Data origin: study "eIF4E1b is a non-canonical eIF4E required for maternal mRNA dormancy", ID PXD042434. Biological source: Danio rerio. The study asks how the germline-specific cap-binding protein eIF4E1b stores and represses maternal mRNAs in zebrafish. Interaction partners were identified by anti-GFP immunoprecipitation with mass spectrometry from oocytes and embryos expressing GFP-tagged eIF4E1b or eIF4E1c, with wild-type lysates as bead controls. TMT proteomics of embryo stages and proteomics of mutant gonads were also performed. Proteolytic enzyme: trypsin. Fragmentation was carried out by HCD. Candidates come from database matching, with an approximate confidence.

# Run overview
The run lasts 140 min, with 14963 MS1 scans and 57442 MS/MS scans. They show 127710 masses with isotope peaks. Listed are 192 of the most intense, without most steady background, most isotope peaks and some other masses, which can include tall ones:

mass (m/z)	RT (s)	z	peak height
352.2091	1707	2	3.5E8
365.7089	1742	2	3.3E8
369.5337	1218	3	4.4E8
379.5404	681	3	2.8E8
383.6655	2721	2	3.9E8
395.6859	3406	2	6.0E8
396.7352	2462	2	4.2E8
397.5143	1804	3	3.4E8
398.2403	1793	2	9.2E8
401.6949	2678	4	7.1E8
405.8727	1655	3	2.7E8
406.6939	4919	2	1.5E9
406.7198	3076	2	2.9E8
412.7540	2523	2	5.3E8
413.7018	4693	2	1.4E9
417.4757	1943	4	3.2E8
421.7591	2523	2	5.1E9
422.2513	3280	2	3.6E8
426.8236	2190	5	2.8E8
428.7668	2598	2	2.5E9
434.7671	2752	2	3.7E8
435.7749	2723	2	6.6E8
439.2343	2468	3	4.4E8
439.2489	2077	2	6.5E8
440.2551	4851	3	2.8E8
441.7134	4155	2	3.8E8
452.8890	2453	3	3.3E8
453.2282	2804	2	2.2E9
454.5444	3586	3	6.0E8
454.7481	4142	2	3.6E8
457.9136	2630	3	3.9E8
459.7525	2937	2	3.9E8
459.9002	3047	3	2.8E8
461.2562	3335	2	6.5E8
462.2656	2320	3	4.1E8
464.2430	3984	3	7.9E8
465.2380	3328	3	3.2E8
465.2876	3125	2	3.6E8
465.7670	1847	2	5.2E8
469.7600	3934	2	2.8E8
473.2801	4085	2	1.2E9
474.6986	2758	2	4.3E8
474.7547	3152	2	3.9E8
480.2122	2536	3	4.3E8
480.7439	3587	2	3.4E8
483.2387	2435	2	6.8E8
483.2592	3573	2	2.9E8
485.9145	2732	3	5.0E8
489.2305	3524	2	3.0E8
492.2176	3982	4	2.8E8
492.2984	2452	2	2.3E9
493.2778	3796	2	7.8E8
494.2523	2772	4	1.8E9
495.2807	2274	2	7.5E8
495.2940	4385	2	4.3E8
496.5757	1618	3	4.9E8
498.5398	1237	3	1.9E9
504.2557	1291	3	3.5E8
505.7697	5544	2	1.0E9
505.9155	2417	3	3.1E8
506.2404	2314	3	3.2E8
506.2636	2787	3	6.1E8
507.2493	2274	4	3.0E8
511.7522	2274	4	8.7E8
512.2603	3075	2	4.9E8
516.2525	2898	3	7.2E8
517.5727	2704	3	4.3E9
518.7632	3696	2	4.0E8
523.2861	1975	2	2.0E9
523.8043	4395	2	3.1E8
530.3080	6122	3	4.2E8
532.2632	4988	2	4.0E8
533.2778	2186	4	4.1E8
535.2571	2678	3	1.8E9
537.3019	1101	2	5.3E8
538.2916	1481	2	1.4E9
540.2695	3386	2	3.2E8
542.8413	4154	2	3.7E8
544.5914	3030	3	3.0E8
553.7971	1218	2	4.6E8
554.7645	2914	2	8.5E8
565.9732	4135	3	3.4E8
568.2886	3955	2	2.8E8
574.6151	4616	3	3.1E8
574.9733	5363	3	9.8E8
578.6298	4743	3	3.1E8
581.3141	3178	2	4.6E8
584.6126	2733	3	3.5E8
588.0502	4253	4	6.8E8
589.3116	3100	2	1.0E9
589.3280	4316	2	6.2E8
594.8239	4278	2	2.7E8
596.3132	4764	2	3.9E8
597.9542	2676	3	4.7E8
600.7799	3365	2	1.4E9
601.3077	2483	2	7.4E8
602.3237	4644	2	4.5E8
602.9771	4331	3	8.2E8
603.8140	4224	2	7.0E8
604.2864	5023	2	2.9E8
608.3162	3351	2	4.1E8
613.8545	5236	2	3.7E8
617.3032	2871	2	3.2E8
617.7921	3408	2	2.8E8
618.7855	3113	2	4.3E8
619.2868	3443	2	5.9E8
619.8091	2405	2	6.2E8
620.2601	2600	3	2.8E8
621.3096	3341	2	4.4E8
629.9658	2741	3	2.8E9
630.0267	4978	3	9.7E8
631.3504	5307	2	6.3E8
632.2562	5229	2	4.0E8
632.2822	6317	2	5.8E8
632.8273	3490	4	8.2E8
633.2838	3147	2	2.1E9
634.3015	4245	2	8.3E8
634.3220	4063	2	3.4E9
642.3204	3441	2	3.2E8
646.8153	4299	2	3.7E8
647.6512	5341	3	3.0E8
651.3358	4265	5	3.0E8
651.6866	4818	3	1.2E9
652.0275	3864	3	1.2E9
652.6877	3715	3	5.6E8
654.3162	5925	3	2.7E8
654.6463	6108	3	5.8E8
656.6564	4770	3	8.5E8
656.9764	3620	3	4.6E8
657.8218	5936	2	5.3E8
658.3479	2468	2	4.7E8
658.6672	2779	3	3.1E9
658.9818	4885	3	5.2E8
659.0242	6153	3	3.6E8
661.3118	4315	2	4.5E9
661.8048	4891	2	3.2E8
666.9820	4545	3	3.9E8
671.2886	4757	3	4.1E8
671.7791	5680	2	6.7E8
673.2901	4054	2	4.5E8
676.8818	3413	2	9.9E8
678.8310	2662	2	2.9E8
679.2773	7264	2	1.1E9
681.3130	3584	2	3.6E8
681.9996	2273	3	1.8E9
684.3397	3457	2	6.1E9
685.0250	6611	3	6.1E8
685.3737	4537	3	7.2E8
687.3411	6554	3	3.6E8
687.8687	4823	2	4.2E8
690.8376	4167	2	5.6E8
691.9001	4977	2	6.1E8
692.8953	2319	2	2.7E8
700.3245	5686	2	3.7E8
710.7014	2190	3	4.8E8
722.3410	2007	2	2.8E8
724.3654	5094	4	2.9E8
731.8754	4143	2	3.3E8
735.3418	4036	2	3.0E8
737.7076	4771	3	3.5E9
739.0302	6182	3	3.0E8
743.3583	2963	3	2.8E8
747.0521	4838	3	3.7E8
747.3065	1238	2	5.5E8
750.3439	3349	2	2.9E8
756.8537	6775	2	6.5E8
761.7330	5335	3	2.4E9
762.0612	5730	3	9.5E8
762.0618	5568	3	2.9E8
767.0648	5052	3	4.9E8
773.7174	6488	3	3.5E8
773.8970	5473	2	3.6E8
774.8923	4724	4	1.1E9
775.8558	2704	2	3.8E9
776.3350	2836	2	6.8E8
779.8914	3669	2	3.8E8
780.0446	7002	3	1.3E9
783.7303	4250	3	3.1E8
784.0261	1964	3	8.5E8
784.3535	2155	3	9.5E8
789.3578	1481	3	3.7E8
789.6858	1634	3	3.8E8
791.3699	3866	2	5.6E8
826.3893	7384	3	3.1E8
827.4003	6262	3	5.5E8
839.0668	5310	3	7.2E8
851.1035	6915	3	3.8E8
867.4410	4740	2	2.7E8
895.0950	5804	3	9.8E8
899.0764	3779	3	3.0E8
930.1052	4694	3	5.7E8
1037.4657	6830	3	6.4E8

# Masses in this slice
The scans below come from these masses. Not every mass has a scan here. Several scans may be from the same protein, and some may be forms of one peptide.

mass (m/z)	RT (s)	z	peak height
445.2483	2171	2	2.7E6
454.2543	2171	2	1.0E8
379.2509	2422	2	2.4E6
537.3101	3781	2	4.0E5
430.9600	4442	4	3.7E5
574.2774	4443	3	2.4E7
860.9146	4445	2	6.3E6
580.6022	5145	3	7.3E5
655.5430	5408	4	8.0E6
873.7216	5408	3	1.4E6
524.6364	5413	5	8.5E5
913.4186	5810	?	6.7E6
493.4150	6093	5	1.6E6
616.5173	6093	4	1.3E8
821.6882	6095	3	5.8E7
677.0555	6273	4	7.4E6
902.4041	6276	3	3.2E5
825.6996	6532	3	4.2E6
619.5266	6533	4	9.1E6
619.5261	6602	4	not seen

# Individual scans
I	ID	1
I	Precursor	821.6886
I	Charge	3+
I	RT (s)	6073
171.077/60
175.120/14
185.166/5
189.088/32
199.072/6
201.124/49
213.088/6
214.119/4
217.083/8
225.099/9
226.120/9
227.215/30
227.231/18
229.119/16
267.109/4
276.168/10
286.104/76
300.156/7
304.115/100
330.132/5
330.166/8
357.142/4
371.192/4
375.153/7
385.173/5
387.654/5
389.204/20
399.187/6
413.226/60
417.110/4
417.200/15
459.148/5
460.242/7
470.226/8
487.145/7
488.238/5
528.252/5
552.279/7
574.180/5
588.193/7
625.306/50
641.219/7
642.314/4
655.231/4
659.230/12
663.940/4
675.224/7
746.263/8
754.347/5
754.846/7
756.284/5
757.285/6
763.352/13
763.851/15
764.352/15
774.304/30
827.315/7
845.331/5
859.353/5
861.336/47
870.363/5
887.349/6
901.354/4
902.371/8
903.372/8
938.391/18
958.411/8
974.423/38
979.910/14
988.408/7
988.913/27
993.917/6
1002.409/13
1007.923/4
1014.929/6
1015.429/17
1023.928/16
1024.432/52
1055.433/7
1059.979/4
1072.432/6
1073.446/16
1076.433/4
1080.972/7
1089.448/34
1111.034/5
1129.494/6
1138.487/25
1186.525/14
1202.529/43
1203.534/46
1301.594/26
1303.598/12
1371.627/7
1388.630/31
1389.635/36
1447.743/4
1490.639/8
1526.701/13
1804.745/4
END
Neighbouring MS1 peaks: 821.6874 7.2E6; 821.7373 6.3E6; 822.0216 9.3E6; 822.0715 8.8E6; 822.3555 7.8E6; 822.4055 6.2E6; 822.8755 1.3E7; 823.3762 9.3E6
Marked peaks: y(1) at 175.12 | y(2) at 276.17 | y(3) at 413.23 | y(4) at 528.25 | y(5) at 625.31 | y(6) at 774.30 | y(6)²⁺ at 387.65 | y(7) at 861.34 | y(8) at 974.42 | y(9) at 1089.45 | y(10) at 1202.53 | y(11) at 1301.59 | y(12) at 1388.63 | y(13)²⁺ at 763.35 | y(15)²⁺ at 902.37 | y(17)²⁺ at 988.41 | y(18)²⁺ at 1023.93 | b(2) at 189.09 | b(3) at 304.12 | b(4) at 417.20 | b(5) at 488.24 | y(6)-H2O at 756.28 | y(6)-NH3 at 757.29 | y(9)-NH3 at 1072.43 | y(13)-H2O²⁺ at 754.35 | y(13)-NH3²⁺ at 754.85 | y(17)-NH3²⁺ at 979.91 | y(18)-H2O²⁺ at 1014.93 | y(18)-NH3²⁺ at 1015.43 | b(2)-H2O at 171.08 | b(3)-H2O at 286.10 | b(4)-H2O at 399.19 | b(5)-H2O at 470.23 | b(7)-H2O at 642.31 | a(4) at 389.20 | a(5) at 460.24 | int(TD-H2O) at 199.07 | int(LS) at 201.12 | int(PD) at 213.09 | int(TD) at 217.08 | int(HS) at 225.10 | int(DI) at 229.12 | int(EH) at 267.11 | int(DIA) at 300.16 | int(TDI) at 330.17 | int(AC[+45.9877]EH) at 487.15 | y(13)²⁺ M+1 at 763.85 | y(13)²⁺ M+2 at 764.35 | y(10) M+1 at 1203.53 | y(12) M+1 at 1389.64
ID: STDIATAC[+45.9877]EHSVLDLSC[+45.9877]PDHTR, 90%

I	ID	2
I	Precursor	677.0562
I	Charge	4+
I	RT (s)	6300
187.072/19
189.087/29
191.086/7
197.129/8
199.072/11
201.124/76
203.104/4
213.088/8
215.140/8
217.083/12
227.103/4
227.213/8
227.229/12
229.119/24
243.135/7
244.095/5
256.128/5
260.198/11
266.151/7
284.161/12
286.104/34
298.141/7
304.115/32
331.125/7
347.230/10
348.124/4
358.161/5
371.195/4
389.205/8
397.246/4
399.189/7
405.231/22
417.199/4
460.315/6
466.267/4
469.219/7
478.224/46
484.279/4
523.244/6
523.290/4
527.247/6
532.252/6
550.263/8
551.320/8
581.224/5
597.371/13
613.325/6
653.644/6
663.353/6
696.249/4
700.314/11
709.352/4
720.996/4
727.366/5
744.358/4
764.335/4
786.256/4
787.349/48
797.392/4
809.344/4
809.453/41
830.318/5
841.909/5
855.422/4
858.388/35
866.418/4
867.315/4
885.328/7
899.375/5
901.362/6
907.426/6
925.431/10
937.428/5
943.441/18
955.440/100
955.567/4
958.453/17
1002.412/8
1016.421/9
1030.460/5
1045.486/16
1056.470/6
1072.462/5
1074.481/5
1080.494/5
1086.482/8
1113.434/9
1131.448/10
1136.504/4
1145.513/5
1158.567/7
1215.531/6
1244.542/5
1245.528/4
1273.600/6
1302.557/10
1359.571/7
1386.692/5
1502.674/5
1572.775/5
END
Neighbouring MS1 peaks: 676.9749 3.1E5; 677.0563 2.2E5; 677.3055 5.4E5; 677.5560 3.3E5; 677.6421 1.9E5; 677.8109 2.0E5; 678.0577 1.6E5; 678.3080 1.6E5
Marked peaks: y(2) at 260.20 | y(4) at 460.32 | y(5) at 597.37 | y(7) at 809.45 | y(7)²⁺ at 405.23 | y(8) at 958.45 | y(9) at 1045.49 | y(9)²⁺ at 523.24 | y(10) at 1158.57 | y(11) at 1273.60 | y(12) at 1386.69 | y(14) at 1572.78 | y(15)²⁺ at 855.42 | y(19)²⁺ at 1080.49 | b(2) at 189.09 | b(3) at 304.12 | b(4) at 417.20 | y(20)-NH3²⁺ at 1136.50 | b(3)-H2O at 286.10 | b(4)-H2O at 399.19 | b(7)-H2O at 700.31 | a(4) at 389.21 | int(DIE) at 358.16 | int(PDHTV) at 550.26
ID: STDIETAC[+45.9877]EHSVLDLSC[+45.9877]PDHTVIK, 90%

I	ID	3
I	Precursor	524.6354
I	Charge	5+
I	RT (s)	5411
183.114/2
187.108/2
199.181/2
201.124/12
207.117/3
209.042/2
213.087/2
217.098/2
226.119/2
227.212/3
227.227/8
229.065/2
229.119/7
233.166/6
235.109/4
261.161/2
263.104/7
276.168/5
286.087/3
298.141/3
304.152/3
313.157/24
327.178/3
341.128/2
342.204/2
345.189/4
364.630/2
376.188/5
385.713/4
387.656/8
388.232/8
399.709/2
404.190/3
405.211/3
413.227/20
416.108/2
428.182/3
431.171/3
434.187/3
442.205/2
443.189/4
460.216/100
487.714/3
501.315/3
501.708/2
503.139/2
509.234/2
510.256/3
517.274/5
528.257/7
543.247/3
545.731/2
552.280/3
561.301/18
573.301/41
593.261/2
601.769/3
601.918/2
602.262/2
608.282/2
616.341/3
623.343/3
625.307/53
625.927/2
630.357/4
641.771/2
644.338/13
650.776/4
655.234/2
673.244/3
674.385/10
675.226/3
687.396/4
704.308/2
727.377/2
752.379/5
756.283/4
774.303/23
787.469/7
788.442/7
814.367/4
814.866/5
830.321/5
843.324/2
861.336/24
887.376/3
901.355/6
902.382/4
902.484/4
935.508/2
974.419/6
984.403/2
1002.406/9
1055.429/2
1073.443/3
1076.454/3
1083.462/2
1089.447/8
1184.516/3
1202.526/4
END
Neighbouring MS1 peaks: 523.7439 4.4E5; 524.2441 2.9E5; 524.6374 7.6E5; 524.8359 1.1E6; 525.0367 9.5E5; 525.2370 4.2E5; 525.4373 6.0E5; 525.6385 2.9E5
Compared with scan 1, this peptide measures about 156.10 Da heavier. The peaks in common include that scan's y(4), y(5), y(6), y(6)²⁺, y(7), y(8), y(9) and y(10). Moved by the same mass: scan 1's b(2) to 345.19 (b(3) here), b(3) to 460.22 (b(4) here), b(4) to 573.30 (b(5) here), b(5) to 644.34 (b(6) here).
Marked peaks: y(2) at 276.17 | y(3) at 413.23 | y(3)²⁺ at 207.12 | y(4) at 528.26 | y(5) at 625.31 | y(5)²⁺ at 313.16 | y(6) at 774.30 | y(6)²⁺ at 387.66 | y(7) at 861.34 | y(7)²⁺ at 431.17 | y(8) at 974.42 | y(8)²⁺ at 487.71 | y(9) at 1089.45 | y(10) at 1202.53 | y(10)²⁺ at 601.77 | y(13)³⁺ at 509.23 | y(15)³⁺ at 601.92 | b(3) at 345.19 | b(4) at 460.22 | b(5) at 573.30 | b(6) at 644.34 | y(5)-NH3 at 608.28 | y(5)-H2O²⁺ at 304.15 | y(7)-H2O at 843.32 | y(10)-H2O at 1184.52 | y(10)-NH3²⁺ at 593.26 | b(3)-H2O at 327.18 | b(4)-H2O at 442.21 | b(4)-NH3 at 443.19 | b(7)-H2O at 727.38 | b(8)-H2O²⁺ at 399.71 | b(10)-H2O at 1076.45 | b(12)-H2O²⁺ at 650.78 | b(15)-H2O²⁺ at 814.37 | a(6) at 616.34 | int(LS-H2O) at 183.11 | int(SV) at 187.11 | int(LS) at 201.12 | int(PD) at 213.09 | int(DI) at 229.12 | int(LDL) at 342.20 | int(C[+45.9877]EH) at 416.11 | int(C[+45.9877]EHS) at 503.14 | b(15)-H2O²⁺ M+1 at 814.87
ID: RSTDIATAC[+45.9877]EHSVLDLSC[+45.9877]PDHTR, 90%

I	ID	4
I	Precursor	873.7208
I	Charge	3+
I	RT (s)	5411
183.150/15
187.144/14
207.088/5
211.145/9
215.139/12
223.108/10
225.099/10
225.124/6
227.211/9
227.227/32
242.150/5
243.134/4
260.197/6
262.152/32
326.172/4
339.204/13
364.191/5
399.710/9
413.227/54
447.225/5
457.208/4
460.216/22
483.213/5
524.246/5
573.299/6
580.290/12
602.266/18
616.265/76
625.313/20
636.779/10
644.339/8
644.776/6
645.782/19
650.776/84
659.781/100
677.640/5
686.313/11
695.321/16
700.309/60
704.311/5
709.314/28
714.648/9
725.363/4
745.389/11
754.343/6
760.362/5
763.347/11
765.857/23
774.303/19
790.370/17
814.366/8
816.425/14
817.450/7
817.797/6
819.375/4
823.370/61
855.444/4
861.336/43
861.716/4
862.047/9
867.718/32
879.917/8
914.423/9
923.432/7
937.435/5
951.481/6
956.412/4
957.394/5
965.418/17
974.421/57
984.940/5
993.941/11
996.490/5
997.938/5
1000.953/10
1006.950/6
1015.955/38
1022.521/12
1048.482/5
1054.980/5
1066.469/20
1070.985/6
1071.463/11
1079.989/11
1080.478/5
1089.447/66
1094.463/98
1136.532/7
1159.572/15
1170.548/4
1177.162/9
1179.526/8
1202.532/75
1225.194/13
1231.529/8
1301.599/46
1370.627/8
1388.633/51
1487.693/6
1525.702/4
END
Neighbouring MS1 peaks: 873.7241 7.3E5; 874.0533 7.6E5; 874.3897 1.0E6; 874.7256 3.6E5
The same neutral mass as scan 3, in a different charge state and at about the same time. The peaks in common include scan 3's b(6), y(3), y(5), y(6), y(7), y(8), y(9) and y(10).
Marked peaks: y(3) at 413.23 | y(5) at 625.31 | y(6) at 774.30 | y(7) at 861.34 | y(8) at 974.42 | y(9) at 1089.45 | y(10) at 1202.53 | y(11) at 1301.60 | y(12) at 1388.63 | y(13) at 1525.70 | y(13)²⁺ at 763.35 | y(19)²⁺ at 1080.48 | b(4) at 460.22 | b(5) at 573.30 | b(6) at 644.34 | b(7) at 745.39 | b(8) at 816.43 | b(9) at 965.42 | b(9)²⁺ at 483.21 | b(10) at 1094.46 | b(11) at 1231.53 | b(11)²⁺ at 616.27 | b(12)²⁺ at 659.78 | b(13)²⁺ at 709.31 | b(14)²⁺ at 765.86 | b(15)²⁺ at 823.37 | b(16)²⁺ at 879.92 | b(17)²⁺ at 923.43 | b(18)²⁺ at 997.94 | y(8)-H2O at 956.41 | y(8)-NH3 at 957.39 | y(12)-H2O at 1370.63 | y(12)-NH3²⁺ at 686.31 | y(13)-H2O²⁺ at 754.34 | y(19)-H2O²⁺ at 1071.46 | b(7)-H2O²⁺ at 364.19 | b(8)-H2O²⁺ at 399.71 | b(12)-H2O²⁺ at 650.78 | b(13)-H2O²⁺ at 700.31 | b(15)-H2O²⁺ at 814.37 | b(17)-H2O²⁺ at 914.42 | a(10) at 1066.47 | parent-H2O³⁺ at 867.72 | int(HS-H2O) at 207.09 | int(HS) at 225.10
ID: RSTDIATAC[+45.9877]EHSVLDLSC[+45.9877]PDHTR, 90%

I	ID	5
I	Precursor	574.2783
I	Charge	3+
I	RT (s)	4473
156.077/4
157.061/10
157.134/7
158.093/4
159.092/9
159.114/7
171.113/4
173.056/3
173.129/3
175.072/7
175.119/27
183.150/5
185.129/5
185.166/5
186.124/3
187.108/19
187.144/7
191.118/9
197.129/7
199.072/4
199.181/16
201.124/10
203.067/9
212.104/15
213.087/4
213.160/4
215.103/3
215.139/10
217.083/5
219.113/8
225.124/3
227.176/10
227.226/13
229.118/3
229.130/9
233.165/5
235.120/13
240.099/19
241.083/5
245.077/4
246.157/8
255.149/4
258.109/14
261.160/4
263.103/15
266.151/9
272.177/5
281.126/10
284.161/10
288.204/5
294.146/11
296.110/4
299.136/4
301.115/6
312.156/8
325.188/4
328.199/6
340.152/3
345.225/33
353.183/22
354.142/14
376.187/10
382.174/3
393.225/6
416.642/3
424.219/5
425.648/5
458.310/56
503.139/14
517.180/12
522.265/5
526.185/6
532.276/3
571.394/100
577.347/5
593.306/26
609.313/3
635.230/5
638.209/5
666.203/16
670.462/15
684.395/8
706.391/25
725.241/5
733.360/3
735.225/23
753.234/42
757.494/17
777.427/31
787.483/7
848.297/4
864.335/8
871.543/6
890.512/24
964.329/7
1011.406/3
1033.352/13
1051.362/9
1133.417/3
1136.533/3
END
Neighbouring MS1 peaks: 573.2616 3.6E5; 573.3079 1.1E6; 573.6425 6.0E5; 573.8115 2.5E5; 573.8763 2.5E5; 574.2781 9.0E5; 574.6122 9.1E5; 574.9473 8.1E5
Marked peaks: y(1) at 175.12 | y(2) at 246.16 | y(3) at 345.23 | y(4) at 458.31 | y(5) at 571.39 | y(6) at 670.46 | y(7) at 757.49 | y(8) at 871.54 | b(2) at 217.08 | b(3) at 354.14 | b(4) at 503.14 | b(5) at 666.20 | b(6) at 753.23 | b(7)²⁺ at 425.65 | b(8) at 964.33 | b(9) at 1051.36 | b(9)²⁺ at 526.19 | y(1)-NH3 at 158.09 | y(2)-NH3 at 229.13 | y(3)-NH3 at 328.20 | b(2)-H2O at 199.07 | b(6)-H2O at 735.23 | b(7)-H2O²⁺ at 416.64 | b(9)-H2O at 1033.35 | b(9)-H2O²⁺ at 517.18 | a(5) at 638.21 | a(6) at 725.24 | int(SV-CO) at 159.11 | int(VA) at 171.11 | int(VL-CO) at 185.17 | int(SV) at 187.11 | int(LI-CO) at 199.18 | int(PN) at 212.10 | int(VL) at 213.16 | int(LI) at 227.18 | int(SPN-H2O) at 281.13 | int(SPN) at 299.14
ID: DTHC[+45.9877]YSPNSVLIVAR, 90%

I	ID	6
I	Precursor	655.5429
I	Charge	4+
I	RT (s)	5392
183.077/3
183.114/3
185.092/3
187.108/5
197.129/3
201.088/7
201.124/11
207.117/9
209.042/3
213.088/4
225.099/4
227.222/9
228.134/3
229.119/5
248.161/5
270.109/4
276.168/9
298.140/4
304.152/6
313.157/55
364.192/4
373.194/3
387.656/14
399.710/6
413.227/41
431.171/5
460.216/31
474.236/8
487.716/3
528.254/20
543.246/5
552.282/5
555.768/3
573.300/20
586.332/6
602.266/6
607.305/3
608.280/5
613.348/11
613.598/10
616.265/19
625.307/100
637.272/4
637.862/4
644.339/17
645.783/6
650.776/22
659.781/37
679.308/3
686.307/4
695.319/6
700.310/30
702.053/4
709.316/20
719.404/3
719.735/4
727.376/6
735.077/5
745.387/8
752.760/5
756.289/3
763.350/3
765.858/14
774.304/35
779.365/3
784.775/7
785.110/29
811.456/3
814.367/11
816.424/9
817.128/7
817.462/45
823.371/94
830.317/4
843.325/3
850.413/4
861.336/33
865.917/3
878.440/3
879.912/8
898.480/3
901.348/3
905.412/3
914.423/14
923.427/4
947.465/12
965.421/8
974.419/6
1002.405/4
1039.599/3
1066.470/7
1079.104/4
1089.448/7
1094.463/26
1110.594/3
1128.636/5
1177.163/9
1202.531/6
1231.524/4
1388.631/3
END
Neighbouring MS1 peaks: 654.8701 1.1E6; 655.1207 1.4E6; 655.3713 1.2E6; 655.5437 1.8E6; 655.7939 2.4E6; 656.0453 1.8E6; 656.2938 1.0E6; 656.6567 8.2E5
Same neutral mass as scan 3, at another charge and at about the same time. The peaks in common include that scan's y(6), y(6)²⁺, y(7), y(7)²⁺, y(8), y(8)²⁺, y(9) and y(10).
Marked peaks: y(2) at 276.17 | y(3) at 413.23 | y(3)²⁺ at 207.12 | y(4) at 528.25 | y(5) at 625.31 | y(5)²⁺ at 313.16 | y(6) at 774.30 | y(6)²⁺ at 387.66 | y(7) at 861.34 | y(7)²⁺ at 431.17 | y(8) at 974.42 | y(8)²⁺ at 487.72 | y(9) at 1089.45 | y(10) at 1202.53 | y(12) at 1388.63 | y(13)²⁺ at 763.35 | b(4) at 460.22 | b(5) at 573.30 | b(6) at 644.34 | b(7) at 745.39 | b(7)²⁺ at 373.19 | b(8) at 816.42 | b(9) at 965.42 | b(10) at 1094.46 | b(11) at 1231.52 | b(11)²⁺ at 616.27 | b(12)²⁺ at 659.78 | b(13)²⁺ at 709.32 | b(14)²⁺ at 765.86 | b(15)²⁺ at 823.37 | b(16)²⁺ at 879.91 | b(17)²⁺ at 923.43 | y(5)-NH3 at 608.28 | y(5)-H2O²⁺ at 304.15 | y(6)-H2O at 756.29 | y(7)-H2O at 843.33 | y(12)-NH3²⁺ at 686.31 | b(7)-H2O at 727.38 | b(7)-H2O²⁺ at 364.19 | b(8)-H2O²⁺ at 399.71 | b(12)-H2O²⁺ at 650.78 | b(13)-H2O²⁺ at 700.31 | b(15)-H2O²⁺ at 814.37 | b(17)-H2O²⁺ at 914.42 | a(10) at 1066.47 | int(LS-H2O) at 183.11 | int(PD-CO) at 185.09 | int(SV) at 187.11 | int(LS) at 201.12 | int(PD) at 213.09 | int(HS) at 225.10 | int(DI) at 229.12
ID: RSTDIATAC[+45.9877]EHSVLDLSC[+45.9877]PDHTR, 90%

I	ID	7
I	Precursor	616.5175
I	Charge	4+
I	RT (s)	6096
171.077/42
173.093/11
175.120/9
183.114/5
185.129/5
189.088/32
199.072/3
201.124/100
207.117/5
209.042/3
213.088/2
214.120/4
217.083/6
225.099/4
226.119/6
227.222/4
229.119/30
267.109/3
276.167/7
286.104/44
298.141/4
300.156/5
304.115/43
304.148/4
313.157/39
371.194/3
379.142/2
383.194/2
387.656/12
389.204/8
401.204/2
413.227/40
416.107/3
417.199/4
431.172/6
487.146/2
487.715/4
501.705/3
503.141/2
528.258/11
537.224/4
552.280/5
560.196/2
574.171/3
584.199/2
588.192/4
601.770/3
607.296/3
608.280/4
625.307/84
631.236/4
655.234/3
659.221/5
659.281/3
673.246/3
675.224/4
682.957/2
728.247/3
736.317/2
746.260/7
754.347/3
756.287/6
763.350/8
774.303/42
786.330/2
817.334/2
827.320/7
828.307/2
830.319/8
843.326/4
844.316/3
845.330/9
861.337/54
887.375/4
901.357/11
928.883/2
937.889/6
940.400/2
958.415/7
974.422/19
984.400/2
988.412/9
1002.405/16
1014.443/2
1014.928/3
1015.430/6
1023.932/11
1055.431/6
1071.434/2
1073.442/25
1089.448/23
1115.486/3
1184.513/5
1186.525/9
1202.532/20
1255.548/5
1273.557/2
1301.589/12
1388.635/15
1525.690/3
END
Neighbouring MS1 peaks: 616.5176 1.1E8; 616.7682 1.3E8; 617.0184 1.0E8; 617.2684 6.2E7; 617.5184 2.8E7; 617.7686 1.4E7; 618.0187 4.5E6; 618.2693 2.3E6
Same neutral mass as scan 1, at another charge and at about the same time. Recurring here: scan 1's y(7), y(8), y(9), y(10), y(12), y(13)²⁺, y(17)²⁺ and y(18)²⁺.
Marked peaks: y(1) at 175.12 | y(2) at 276.17 | y(3) at 413.23 | y(3)²⁺ at 207.12 | y(4) at 528.26 | y(5) at 625.31 | y(5)²⁺ at 313.16 | y(6) at 774.30 | y(6)²⁺ at 387.66 | y(7) at 861.34 | y(7)²⁺ at 431.17 | y(8) at 974.42 | y(8)²⁺ at 487.72 | y(9) at 1089.45 | y(10) at 1202.53 | y(10)²⁺ at 601.77 | y(12) at 1388.64 | y(13) at 1525.69 | y(13)²⁺ at 763.35 | y(16)²⁺ at 937.89 | y(17)²⁺ at 988.41 | y(17)³⁺ at 659.28 | y(18)²⁺ at 1023.93 | y(18)³⁺ at 682.96 | b(2) at 189.09 | b(3) at 304.12 | b(4) at 417.20 | y(5)-H2O at 607.30 | y(5)-NH3 at 608.28 | y(6)-H2O at 756.29 | y(6)-NH3²⁺ at 379.14 | y(7)-H2O at 843.33 | y(7)-NH3 at 844.32 | y(9)-H2O at 1071.43 | y(10)-H2O at 1184.51 | y(13)-H2O²⁺ at 754.35 | y(16)-H2O²⁺ at 928.88 | y(18)-H2O²⁺ at 1014.93 | b(2)-H2O at 171.08 | b(3)-H2O at 286.10 | b(14)-H2O²⁺ at 736.32 | a(4) at 389.20 | int(AT) at 173.09 | int(LS-H2O) at 183.11 | int(IA) at 185.13 | int(TD-H2O) at 199.07 | int(LS) at 201.12 | int(PD) at 213.09 | int(TD) at 217.08 | int(HS) at 225.10 | int(DI) at 229.12 | int(EH) at 267.11 | int(DIA) at 300.16 | int(TDIA) at 401.20 | int(C[+45.9877]EH) at 416.11 | int(AC[+45.9877]EH) at 487.15 | int(C[+45.9877]EHS) at 503.14 | y(18)-H2O²⁺ M+1 at 1015.43
ID: STDIATAC[+45.9877]EHSVLDLSC[+45.9877]PDHTR, 90%

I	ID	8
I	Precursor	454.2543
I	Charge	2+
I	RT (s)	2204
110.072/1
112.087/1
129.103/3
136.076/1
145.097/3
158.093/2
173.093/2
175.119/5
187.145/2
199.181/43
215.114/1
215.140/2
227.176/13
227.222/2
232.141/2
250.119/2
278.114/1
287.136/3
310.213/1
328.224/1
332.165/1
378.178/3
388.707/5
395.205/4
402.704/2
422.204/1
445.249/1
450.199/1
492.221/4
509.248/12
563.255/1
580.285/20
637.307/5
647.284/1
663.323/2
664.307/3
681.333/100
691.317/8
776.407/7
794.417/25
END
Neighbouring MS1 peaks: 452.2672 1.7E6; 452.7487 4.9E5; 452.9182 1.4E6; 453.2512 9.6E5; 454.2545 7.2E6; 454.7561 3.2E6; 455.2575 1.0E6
Marked peaks: y(1) at 175.12 | y(2) at 232.14 | y(3) at 395.21 | y(4) at 509.25 | y(5) at 580.29 | y(6) at 681.33 | y(7) at 794.42 | b(2) at 227.18 | b(3) at 328.22 | y(1)-NH3 at 158.09 | y(2)-NH3 at 215.11 | y(3)-NH3 at 378.18 | y(4)-NH3 at 492.22 | y(5)-NH3 at 563.26 | y(6)-H2O at 663.32 | y(6)-NH3 at 664.31 | y(6)-H2O²⁺ at 332.17 | y(7)-H2O at 776.41 | y(7)-H2O²⁺ at 388.71 | b(3)-H2O at 310.21 | a(2) at 199.18 | parent-H2O²⁺ at 445.25 | int(TA-CO) at 145.10 | int(TA) at 173.09 | int(LT-CO) at 187.15 | int(LT) at 215.14 | int(NY-CO) at 250.12 | int(NY) at 278.11 | int(TAN) at 287.14 | int(TANY) at 450.20 | immonium R-NH3 at 112.09 | immonium Y at 136.08
ID: ILTANYGR, 99%

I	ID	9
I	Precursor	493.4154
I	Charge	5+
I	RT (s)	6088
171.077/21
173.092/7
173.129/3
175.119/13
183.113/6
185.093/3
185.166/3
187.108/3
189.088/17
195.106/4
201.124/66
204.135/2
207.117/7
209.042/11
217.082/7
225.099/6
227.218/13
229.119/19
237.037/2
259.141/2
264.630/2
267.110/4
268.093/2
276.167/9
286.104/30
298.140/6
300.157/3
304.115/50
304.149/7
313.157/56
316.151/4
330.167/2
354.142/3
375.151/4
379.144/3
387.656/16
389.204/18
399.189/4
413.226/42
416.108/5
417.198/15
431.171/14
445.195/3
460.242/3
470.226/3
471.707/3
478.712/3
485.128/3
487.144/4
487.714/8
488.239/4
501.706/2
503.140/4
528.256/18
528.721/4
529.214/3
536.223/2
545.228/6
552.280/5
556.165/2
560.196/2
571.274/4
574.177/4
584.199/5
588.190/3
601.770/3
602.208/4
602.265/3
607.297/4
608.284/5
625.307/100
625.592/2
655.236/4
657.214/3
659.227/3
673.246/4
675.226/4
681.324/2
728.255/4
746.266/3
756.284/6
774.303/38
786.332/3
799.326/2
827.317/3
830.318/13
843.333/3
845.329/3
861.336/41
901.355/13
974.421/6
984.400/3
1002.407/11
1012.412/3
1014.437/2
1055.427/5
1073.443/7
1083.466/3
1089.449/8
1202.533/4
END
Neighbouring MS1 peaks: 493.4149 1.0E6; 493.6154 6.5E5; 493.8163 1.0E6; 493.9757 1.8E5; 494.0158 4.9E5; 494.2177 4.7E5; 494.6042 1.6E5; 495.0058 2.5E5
The same neutral mass as scan 7, in a different charge state and at about the same time. Recurring here: scan 7's y(6)²⁺, y(7), y(7)²⁺, y(8), y(8)²⁺, y(9), y(10) and y(10)²⁺.
Marked peaks: y(1) at 175.12 | y(2) at 276.17 | y(3) at 413.23 | y(3)²⁺ at 207.12 | y(4) at 528.26 | y(4)²⁺ at 264.63 | y(5) at 625.31 | y(5)²⁺ at 313.16 | y(6) at 774.30 | y(6)²⁺ at 387.66 | y(7) at 861.34 | y(7)²⁺ at 431.17 | y(8) at 974.42 | y(8)²⁺ at 487.71 | y(9) at 1089.45 | y(9)²⁺ at 545.23 | y(10) at 1202.53 | y(10)²⁺ at 601.77 | y(16)³⁺ at 625.59 | b(2) at 189.09 | b(3) at 304.12 | b(4) at 417.20 | b(5) at 488.24 | y(2)-NH3 at 259.14 | y(5)-H2O at 607.30 | y(5)-NH3 at 608.28 | y(5)-H2O²⁺ at 304.15 | y(6)-NH3²⁺ at 379.14 | y(7)-H2O at 843.33 | y(8)-H2O²⁺ at 478.71 | y(9)-H2O²⁺ at 536.22 | b(2)-H2O at 171.08 | b(3)-H2O at 286.10 | b(4)-H2O at 399.19 | b(5)-H2O at 470.23 | b(6)-H2O at 571.27 | b(10)-H2O²⁺ at 529.21 | a(4) at 389.20 | a(5) at 460.24 | int(AT) at 173.09 | int(LS-CO) at 173.13 | int(LS-H2O) at 183.11 | int(SV) at 187.11 | int(LS) at 201.12 | int(SC[+45.9877]-CO) at 209.04 | int(TD) at 217.08 | int(HS) at 225.10 | int(DI) at 229.12 | int(SC[+45.9877]) at 237.04 | int(EH) at 267.11 | int(DLS-H2O) at 298.14 | int(DIA) at 300.16 | int(DLS) at 316.15 | int(TDI) at 330.17 | int(EHS) at 354.14 | int(C[+45.9877]EH) at 416.11 | int(AC[+45.9877]EH) at 487.14 | int(C[+45.9877]EHS) at 503.14
ID: STDIATAC[+45.9877]EHSVLDLSC[+45.9877]PDHTR, 90%

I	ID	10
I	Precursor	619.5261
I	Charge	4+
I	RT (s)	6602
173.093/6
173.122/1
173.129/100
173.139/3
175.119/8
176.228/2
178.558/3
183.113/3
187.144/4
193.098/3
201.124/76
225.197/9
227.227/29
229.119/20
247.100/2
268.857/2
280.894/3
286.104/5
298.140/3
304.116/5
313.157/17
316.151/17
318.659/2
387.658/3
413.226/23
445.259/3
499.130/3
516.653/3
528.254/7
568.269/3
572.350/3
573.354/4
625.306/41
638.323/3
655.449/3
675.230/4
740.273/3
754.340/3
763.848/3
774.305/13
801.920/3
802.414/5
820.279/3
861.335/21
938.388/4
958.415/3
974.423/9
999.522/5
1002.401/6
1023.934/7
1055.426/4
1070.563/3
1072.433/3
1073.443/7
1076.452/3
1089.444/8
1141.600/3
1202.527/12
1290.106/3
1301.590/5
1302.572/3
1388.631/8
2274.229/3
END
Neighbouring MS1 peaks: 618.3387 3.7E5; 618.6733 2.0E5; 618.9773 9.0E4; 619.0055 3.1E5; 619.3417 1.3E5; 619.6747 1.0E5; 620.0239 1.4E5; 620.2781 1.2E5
Marked peaks: y(1) at 175.12 | y(3) at 413.23 | y(4) at 528.25 | y(5) at 625.31 | y(5)²⁺ at 313.16 | y(6) at 774.31 | y(6)²⁺ at 387.66 | y(7) at 861.34 | y(8) at 974.42 | y(9) at 1089.44 | y(10) at 1202.53 | y(11) at 1301.59 | y(12) at 1388.63 | y(18)²⁺ at 1023.93 | b(2) at 201.12 | b(3) at 316.15 | y(13)-H2O²⁺ at 754.34 | b(2)-H2O at 183.11 | b(3)-H2O at 298.14 | a(2) at 173.13 | int(AT) at 173.09 | int(ID) at 229.12
ID: SIDIATAC[+45.9877]EHSVLDLSC[+45.9877]PDHTR, 90%

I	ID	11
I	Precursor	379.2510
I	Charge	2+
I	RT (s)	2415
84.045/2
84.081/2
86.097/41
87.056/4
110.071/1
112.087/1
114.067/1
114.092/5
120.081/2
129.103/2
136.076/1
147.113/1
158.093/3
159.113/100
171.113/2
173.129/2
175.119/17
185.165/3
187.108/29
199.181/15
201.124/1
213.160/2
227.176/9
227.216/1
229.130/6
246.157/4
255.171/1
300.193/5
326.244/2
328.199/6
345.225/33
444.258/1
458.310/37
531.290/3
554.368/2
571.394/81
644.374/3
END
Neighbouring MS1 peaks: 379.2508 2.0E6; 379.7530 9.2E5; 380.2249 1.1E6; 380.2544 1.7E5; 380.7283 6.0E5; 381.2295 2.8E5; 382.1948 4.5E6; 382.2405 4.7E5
Compared with scan 5, this peptide measures about 963.33 Da lighter. The peaks in common include that scan's y(1), y(2), y(3), y(4) and y(5).
Marked peaks: y(1) at 175.12 | y(2) at 246.16 | y(3) at 345.23 | y(4) at 458.31 | y(5) at 571.39 | b(2) at 187.11 | b(3) at 300.19 | y(1)-NH3 at 158.09 | y(2)-NH3 at 229.13 | y(3)-NH3 at 328.20 | y(5)-NH3 at 554.37 | a(2) at 159.11 | int(VA) at 171.11 | int(VL-CO) at 185.17 | int(LI-CO) at 199.18 | int(VL) at 213.16 | int(LI) at 227.18 | int(VLI) at 326.24 | immonium L/I at 86.10 | immonium R-NH3 at 112.09
ID: SVLIVAR, 99%

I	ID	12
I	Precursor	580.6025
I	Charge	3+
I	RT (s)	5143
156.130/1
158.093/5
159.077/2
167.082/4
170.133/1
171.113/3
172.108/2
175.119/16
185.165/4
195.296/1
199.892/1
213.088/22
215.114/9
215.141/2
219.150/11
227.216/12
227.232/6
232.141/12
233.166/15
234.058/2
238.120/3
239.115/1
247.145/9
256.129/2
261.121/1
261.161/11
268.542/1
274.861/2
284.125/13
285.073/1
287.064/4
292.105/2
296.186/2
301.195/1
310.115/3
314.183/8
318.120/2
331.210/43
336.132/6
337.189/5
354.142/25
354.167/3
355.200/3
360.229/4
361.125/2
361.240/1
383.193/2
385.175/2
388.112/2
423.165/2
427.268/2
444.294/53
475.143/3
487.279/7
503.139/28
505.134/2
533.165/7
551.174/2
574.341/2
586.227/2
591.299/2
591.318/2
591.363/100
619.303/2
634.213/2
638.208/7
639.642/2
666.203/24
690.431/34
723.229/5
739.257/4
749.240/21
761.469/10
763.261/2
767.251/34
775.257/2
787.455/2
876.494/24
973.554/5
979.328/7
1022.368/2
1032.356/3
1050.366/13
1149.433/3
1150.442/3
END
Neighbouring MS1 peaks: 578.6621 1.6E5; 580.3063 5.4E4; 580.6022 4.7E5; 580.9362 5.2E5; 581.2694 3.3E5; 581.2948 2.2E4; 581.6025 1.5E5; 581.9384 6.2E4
Marked peaks: y(1) at 175.12 | y(2) at 232.14 | y(3) at 331.21 | y(4) at 444.29 | y(5) at 591.36 | y(5)²⁺ at 296.19 | y(6) at 690.43 | y(7) at 761.47 | y(8) at 876.49 | y(9) at 973.55 | y(9)²⁺ at 487.28 | b(3) at 354.14 | b(4) at 503.14 | b(5) at 666.20 | b(6) at 767.25 | b(8) at 979.33 | b(9) at 1050.37 | b(10) at 1149.43 | y(1)-NH3 at 158.09 | y(2)-NH3 at 215.11 | y(3)-NH3 at 314.18 | y(4)-NH3 at 427.27 | y(5)-NH3 at 574.34 | b(3)-H2O at 336.13 | b(6)-H2O at 749.24 | b(9)-H2O at 1032.36 | a(4) at 475.14 | a(5) at 638.21 | a(6) at 739.26 | a(9) at 1022.37 | int(AV) at 171.11 | int(PN[+0.9840]) at 213.09 | int(VF-CO) at 219.15 | int(FI-CO) at 233.17 | int(TH) at 239.12 | int(VF) at 247.15 | int(FI) at 261.16 | int(PN[+0.9840]A) at 284.13 | int(HC[+45.9877]) at 287.06 | int(VFI) at 360.23 | int(PN[+0.9840]AV) at 383.19 | int(TPN[+0.9840]A) at 385.18 | int(THC[+45.9877]) at 388.11 | int(THC[+45.9877]Y) at 551.17 | b(10) M+1 at 1150.44
ID: DTHC[+45.9877]YTPN[+0.9840]AVFIVGR, 90%

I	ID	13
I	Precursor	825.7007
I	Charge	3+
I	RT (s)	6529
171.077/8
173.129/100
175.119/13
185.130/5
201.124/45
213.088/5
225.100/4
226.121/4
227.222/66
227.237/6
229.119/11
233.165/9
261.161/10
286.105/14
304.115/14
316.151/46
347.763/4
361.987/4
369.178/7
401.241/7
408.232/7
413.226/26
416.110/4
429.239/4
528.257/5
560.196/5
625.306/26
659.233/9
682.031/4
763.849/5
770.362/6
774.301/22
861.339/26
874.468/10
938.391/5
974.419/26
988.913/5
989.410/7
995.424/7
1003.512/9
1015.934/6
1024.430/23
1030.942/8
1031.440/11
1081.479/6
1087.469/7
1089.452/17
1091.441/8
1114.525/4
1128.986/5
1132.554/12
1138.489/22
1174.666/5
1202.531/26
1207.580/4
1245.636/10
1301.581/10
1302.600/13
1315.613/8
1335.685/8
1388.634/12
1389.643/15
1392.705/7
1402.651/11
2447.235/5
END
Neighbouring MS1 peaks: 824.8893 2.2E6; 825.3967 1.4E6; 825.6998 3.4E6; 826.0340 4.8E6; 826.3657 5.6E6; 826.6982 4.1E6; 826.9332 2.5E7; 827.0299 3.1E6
The same neutral mass as scan 10, at another charge. The peaks in common include that scan's y(4), y(5), y(6), y(7), y(8), y(9), y(10) and y(12).
Marked peaks: y(1) at 175.12 | y(3) at 413.23 | y(4) at 528.26 | y(5) at 625.31 | y(6) at 774.30 | y(7) at 861.34 | y(8) at 974.42 | y(9) at 1089.45 | y(10) at 1202.53 | y(12) at 1388.63 | b(2) at 201.12 | b(3) at 316.15 | b(4) at 429.24 | y(20)-H2O²⁺ at 1128.99 | a(2) at 173.13 | a(4) at 401.24 | int(IA) at 185.13 | int(PD) at 213.09 | int(HS) at 225.10 | int(ID) at 229.12 | int(C[+45.9877]EH) at 416.11 | y(12) M+1 at 1389.64
ID: SIDIATAC[+45.9877]EHSVLDLSC[+45.9877]PDHTR, 90%

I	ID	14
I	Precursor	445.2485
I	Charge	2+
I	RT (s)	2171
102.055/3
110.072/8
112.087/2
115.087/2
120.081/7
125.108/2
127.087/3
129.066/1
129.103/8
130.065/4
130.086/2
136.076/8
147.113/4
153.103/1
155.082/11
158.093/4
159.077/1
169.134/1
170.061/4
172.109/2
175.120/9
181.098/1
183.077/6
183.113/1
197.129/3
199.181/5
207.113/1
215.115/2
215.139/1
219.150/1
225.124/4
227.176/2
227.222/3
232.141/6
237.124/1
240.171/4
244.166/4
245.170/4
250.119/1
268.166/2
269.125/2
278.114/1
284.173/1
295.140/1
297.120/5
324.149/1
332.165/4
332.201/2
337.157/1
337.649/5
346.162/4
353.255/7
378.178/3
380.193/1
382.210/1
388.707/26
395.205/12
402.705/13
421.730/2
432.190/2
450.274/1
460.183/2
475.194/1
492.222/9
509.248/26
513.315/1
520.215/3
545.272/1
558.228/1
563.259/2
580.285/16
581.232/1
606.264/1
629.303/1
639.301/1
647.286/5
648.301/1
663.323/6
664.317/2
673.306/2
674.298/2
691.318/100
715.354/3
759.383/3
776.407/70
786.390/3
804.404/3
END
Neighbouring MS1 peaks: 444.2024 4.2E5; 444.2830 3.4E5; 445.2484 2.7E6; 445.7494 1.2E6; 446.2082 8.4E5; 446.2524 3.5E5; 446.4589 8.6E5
Against scan 8, the neutral mass is about 18.01 Da lighter. The peaks in common include scan 8's b(2), y(1), y(2), y(3), y(4) and y(5). Shifted by that mass: scan 8's y(6) to 663.32, y(7) to 776.41.
Marked peaks: y(1) at 175.12 | y(2) at 232.14 | y(3) at 395.21 | y(4) at 509.25 | y(5) at 580.29 | y(6) at 663.32 | y(6)²⁺ at 332.17 | y(7) at 776.41 | y(7)²⁺ at 388.71 | b(2) at 227.18 | y(1)-NH3 at 158.09 | y(2)-NH3 at 215.12 | y(3)-NH3 at 378.18 | y(4)-NH3 at 492.22 | y(5)-NH3 at 563.26 | y(7)-NH3 at 759.38 | y(7)-NH3²⁺ at 380.19 | a(2) at 199.18 | int(T[Dehydrated]A-CO) at 127.09 | int(T[Dehydrated]A) at 155.08 | int(LT[Dehydrated]-CO) at 169.13 | int(LT[Dehydrated]) at 197.13 | int(NY-CO) at 250.12 | int(LT[Dehydrated]A) at 268.17 | int(T[Dehydrated]AN) at 269.13 | int(NY) at 278.11 | int(LT[Dehydrated]AN) at 382.21 | int(T[Dehydrated]ANY) at 432.19 | immonium R-NH3 at 112.09 | immonium Y at 136.08
ID: ILT[Dehydrated]ANYGR, 90%

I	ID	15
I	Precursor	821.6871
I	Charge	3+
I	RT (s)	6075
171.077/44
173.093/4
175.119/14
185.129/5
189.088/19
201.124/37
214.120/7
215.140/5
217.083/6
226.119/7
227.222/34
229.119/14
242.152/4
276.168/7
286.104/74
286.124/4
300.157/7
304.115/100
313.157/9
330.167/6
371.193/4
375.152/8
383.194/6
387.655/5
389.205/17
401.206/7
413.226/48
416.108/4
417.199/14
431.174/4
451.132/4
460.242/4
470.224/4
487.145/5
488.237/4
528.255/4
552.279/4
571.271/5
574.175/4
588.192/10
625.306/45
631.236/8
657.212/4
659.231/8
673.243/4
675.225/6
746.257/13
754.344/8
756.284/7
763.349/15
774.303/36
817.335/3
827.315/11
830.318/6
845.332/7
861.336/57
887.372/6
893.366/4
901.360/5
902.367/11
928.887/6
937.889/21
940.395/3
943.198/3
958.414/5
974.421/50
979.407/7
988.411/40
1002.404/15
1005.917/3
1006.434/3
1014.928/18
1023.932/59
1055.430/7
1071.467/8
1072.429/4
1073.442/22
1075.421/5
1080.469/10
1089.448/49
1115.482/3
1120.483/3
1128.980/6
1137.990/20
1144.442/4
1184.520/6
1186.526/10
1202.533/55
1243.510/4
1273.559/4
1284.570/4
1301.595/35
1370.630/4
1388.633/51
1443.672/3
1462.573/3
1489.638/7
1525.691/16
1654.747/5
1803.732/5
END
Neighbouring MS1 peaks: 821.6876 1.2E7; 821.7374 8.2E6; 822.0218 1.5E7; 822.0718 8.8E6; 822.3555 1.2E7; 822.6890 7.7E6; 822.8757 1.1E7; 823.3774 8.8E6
Same neutral mass as scan 9, in a different charge state and at about the same time. The peaks in common include that scan's y(5)²⁺, y(6), y(6)²⁺, y(7), y(7)²⁺, y(8), y(9) and y(10).
Marked peaks: y(1) at 175.12 | y(2) at 276.17 | y(3) at 413.23 | y(4) at 528.26 | y(5) at 625.31 | y(5)²⁺ at 313.16 | y(6) at 774.30 | y(6)²⁺ at 387.66 | y(7) at 861.34 | y(7)²⁺ at 431.17 | y(8) at 974.42 | y(9) at 1089.45 | y(10) at 1202.53 | y(11) at 1301.60 | y(12) at 1388.63 | y(13) at 1525.69 | y(13)²⁺ at 763.35 | y(14) at 1654.75 | y(15) at 1803.73 | y(15)²⁺ at 902.37 | y(16)²⁺ at 937.89 | y(17)²⁺ at 988.41 | y(18)²⁺ at 1023.93 | y(19)²⁺ at 1080.47 | y(20)²⁺ at 1137.99 | b(2) at 189.09 | b(3) at 304.12 | b(4) at 417.20 | b(5) at 488.24 | b(10) at 1075.42 | b(14) at 1489.64 | y(9)-NH3 at 1072.43 | y(10)-H2O at 1184.52 | y(11)-NH3 at 1284.57 | y(12)-H2O at 1370.63 | y(13)-H2O²⁺ at 754.34 | y(15)-H2O²⁺ at 893.37 | y(16)-H2O²⁺ at 928.89 | y(17)-H2O²⁺ at 979.41 | y(18)-H2O²⁺ at 1014.93 | y(19)-H2O²⁺ at 1071.47 | y(20)-H2O²⁺ at 1128.98 | b(2)-H2O at 171.08 | b(3)-H2O at 286.10 | b(5)-H2O at 470.22 | b(6)-H2O at 571.27 | b(11)-H2O at 1144.44 | b(12)-H2O at 1243.51 | a(4) at 389.21 | a(5) at 460.24 | int(AT) at 173.09 | int(IA) at 185.13 | int(LS) at 201.12 | int(TD) at 217.08 | int(DI) at 229.12 | int(DIA) at 300.16 | int(TDI) at 330.17 | int(TDIA) at 401.21 | int(C[+45.9877]EH) at 416.11 | int(TAC[+45.9877]E) at 451.13 | int(AC[+45.9877]EH) at 487.15
ID: STDIATAC[+45.9877]EHSVLDLSC[+45.9877]PDHTR, 90%

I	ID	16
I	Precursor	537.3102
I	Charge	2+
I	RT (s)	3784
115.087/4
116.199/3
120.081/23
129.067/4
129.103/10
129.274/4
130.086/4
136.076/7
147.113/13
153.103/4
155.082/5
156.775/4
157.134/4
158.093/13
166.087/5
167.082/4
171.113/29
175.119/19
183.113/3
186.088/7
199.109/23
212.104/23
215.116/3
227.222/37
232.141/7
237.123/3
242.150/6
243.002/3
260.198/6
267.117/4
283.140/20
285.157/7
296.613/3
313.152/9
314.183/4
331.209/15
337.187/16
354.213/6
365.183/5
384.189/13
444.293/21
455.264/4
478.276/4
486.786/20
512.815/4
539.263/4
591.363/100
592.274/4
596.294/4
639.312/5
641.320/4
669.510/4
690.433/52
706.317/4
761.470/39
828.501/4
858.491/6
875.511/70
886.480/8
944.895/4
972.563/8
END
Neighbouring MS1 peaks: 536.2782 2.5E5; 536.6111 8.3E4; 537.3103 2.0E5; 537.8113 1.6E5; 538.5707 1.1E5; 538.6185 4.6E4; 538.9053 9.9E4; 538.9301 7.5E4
Compared with scan 12, this peptide measures about 666.18 Da lighter. Recurring here: scan 12's y(1), y(2), y(3), y(4), y(5), y(6) and y(7). Moved by the same mass: scan 12's b(8) to 313.15 (b(3) here), b(9) to 384.19 (b(4) here).
Marked peaks: y(1) at 175.12 | y(2) at 232.14 | y(3) at 331.21 | y(4) at 444.29 | y(5) at 591.36 | y(6) at 690.43 | y(7) at 761.47 | y(8) at 875.51 | y(9) at 972.56 | y(9)²⁺ at 486.79 | b(2) at 199.11 | b(3) at 313.15 | b(4) at 384.19 | y(1)-NH3 at 158.09 | y(2)-NH3 at 215.12 | y(3)-NH3 at 314.18 | y(8)-NH3 at 858.49 | y(9)-NH3²⁺ at 478.28 | a(2) at 171.11 | a(3) at 285.16 | int(NA) at 186.09 | int(PN) at 212.10 | int(PNA) at 283.14 | immonium F at 120.08
ID: TPNAVFIVGR, 99%

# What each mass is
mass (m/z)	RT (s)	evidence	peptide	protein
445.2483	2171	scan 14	ILT[Dehydrated]ANYGR	a variant or close relative of si:dkeyp-98a7.7
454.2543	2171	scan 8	ILTANYGR	a variant or close relative of si:dkeyp-98a7.7
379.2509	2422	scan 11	SVLIVAR	a variant or close relative of si:dkeyp-98a7.7
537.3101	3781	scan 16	TPNAVFIVGR	a variant or close relative of si:dkeyp-98a7.7
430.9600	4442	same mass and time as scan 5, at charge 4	DTHC[+45.9877]YSPNSVLIVAR	a variant or close relative of si:dkeyp-98a7.7
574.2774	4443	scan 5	DTHC[+45.9877]YSPNSVLIVAR	a variant or close relative of si:dkeyp-98a7.7
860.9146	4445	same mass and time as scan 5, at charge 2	DTHC[+45.9877]YSPNSVLIVAR	a variant or close relative of si:dkeyp-98a7.7
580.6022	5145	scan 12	DTHC[+45.9877]YTPN[+0.9840]AVFIVGR	a variant or close relative of si:dkeyp-98a7.7
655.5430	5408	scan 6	RSTDIATAC[+45.9877]EHSVLDLSC[+45.9877]PDHTR	si:dkeyp-98a7.7
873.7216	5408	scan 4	RSTDIATAC[+45.9877]EHSVLDLSC[+45.9877]PDHTR	si:dkeyp-98a7.7
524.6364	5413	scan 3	RSTDIATAC[+45.9877]EHSVLDLSC[+45.9877]PDHTR	si:dkeyp-98a7.7
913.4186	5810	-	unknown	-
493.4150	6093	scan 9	STDIATAC[+45.9877]EHSVLDLSC[+45.9877]PDHTR	si:dkeyp-98a7.7
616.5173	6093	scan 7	STDIATAC[+45.9877]EHSVLDLSC[+45.9877]PDHTR	si:dkeyp-98a7.7
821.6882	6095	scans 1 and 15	STDIATAC[+45.9877]EHSVLDLSC[+45.9877]PDHTR	si:dkeyp-98a7.7
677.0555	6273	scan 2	STDIETAC[+45.9877]EHSVLDLSC[+45.9877]PDHTVIK	a variant or close relative of si:dkeyp-98a7.7
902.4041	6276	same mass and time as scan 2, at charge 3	STDIETAC[+45.9877]EHSVLDLSC[+45.9877]PDHTVIK	a variant or close relative of si:dkeyp-98a7.7
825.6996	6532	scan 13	SIDIATAC[+45.9877]EHSVLDLSC[+45.9877]PDHTR	a variant or close relative of si:dkeyp-98a7.7
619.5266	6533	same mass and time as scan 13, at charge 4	SIDIATAC[+45.9877]EHSVLDLSC[+45.9877]PDHTR	a variant or close relative of si:dkeyp-98a7.7
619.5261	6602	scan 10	SIDIATAC[+45.9877]EHSVLDLSC[+45.9877]PDHTR	a variant or close relative of si:dkeyp-98a7.7

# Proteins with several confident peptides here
- Scans 1, 2, 3, 4, 5, 6, 7, 8, 9, 10, 11, 12, 13, 14, 15 and 16: 9 peptides of L-rhamnose-binding lectin ELEL-1-like (si:dkeyp-98a7.7, A0AC58IHW5) or of its close relatives.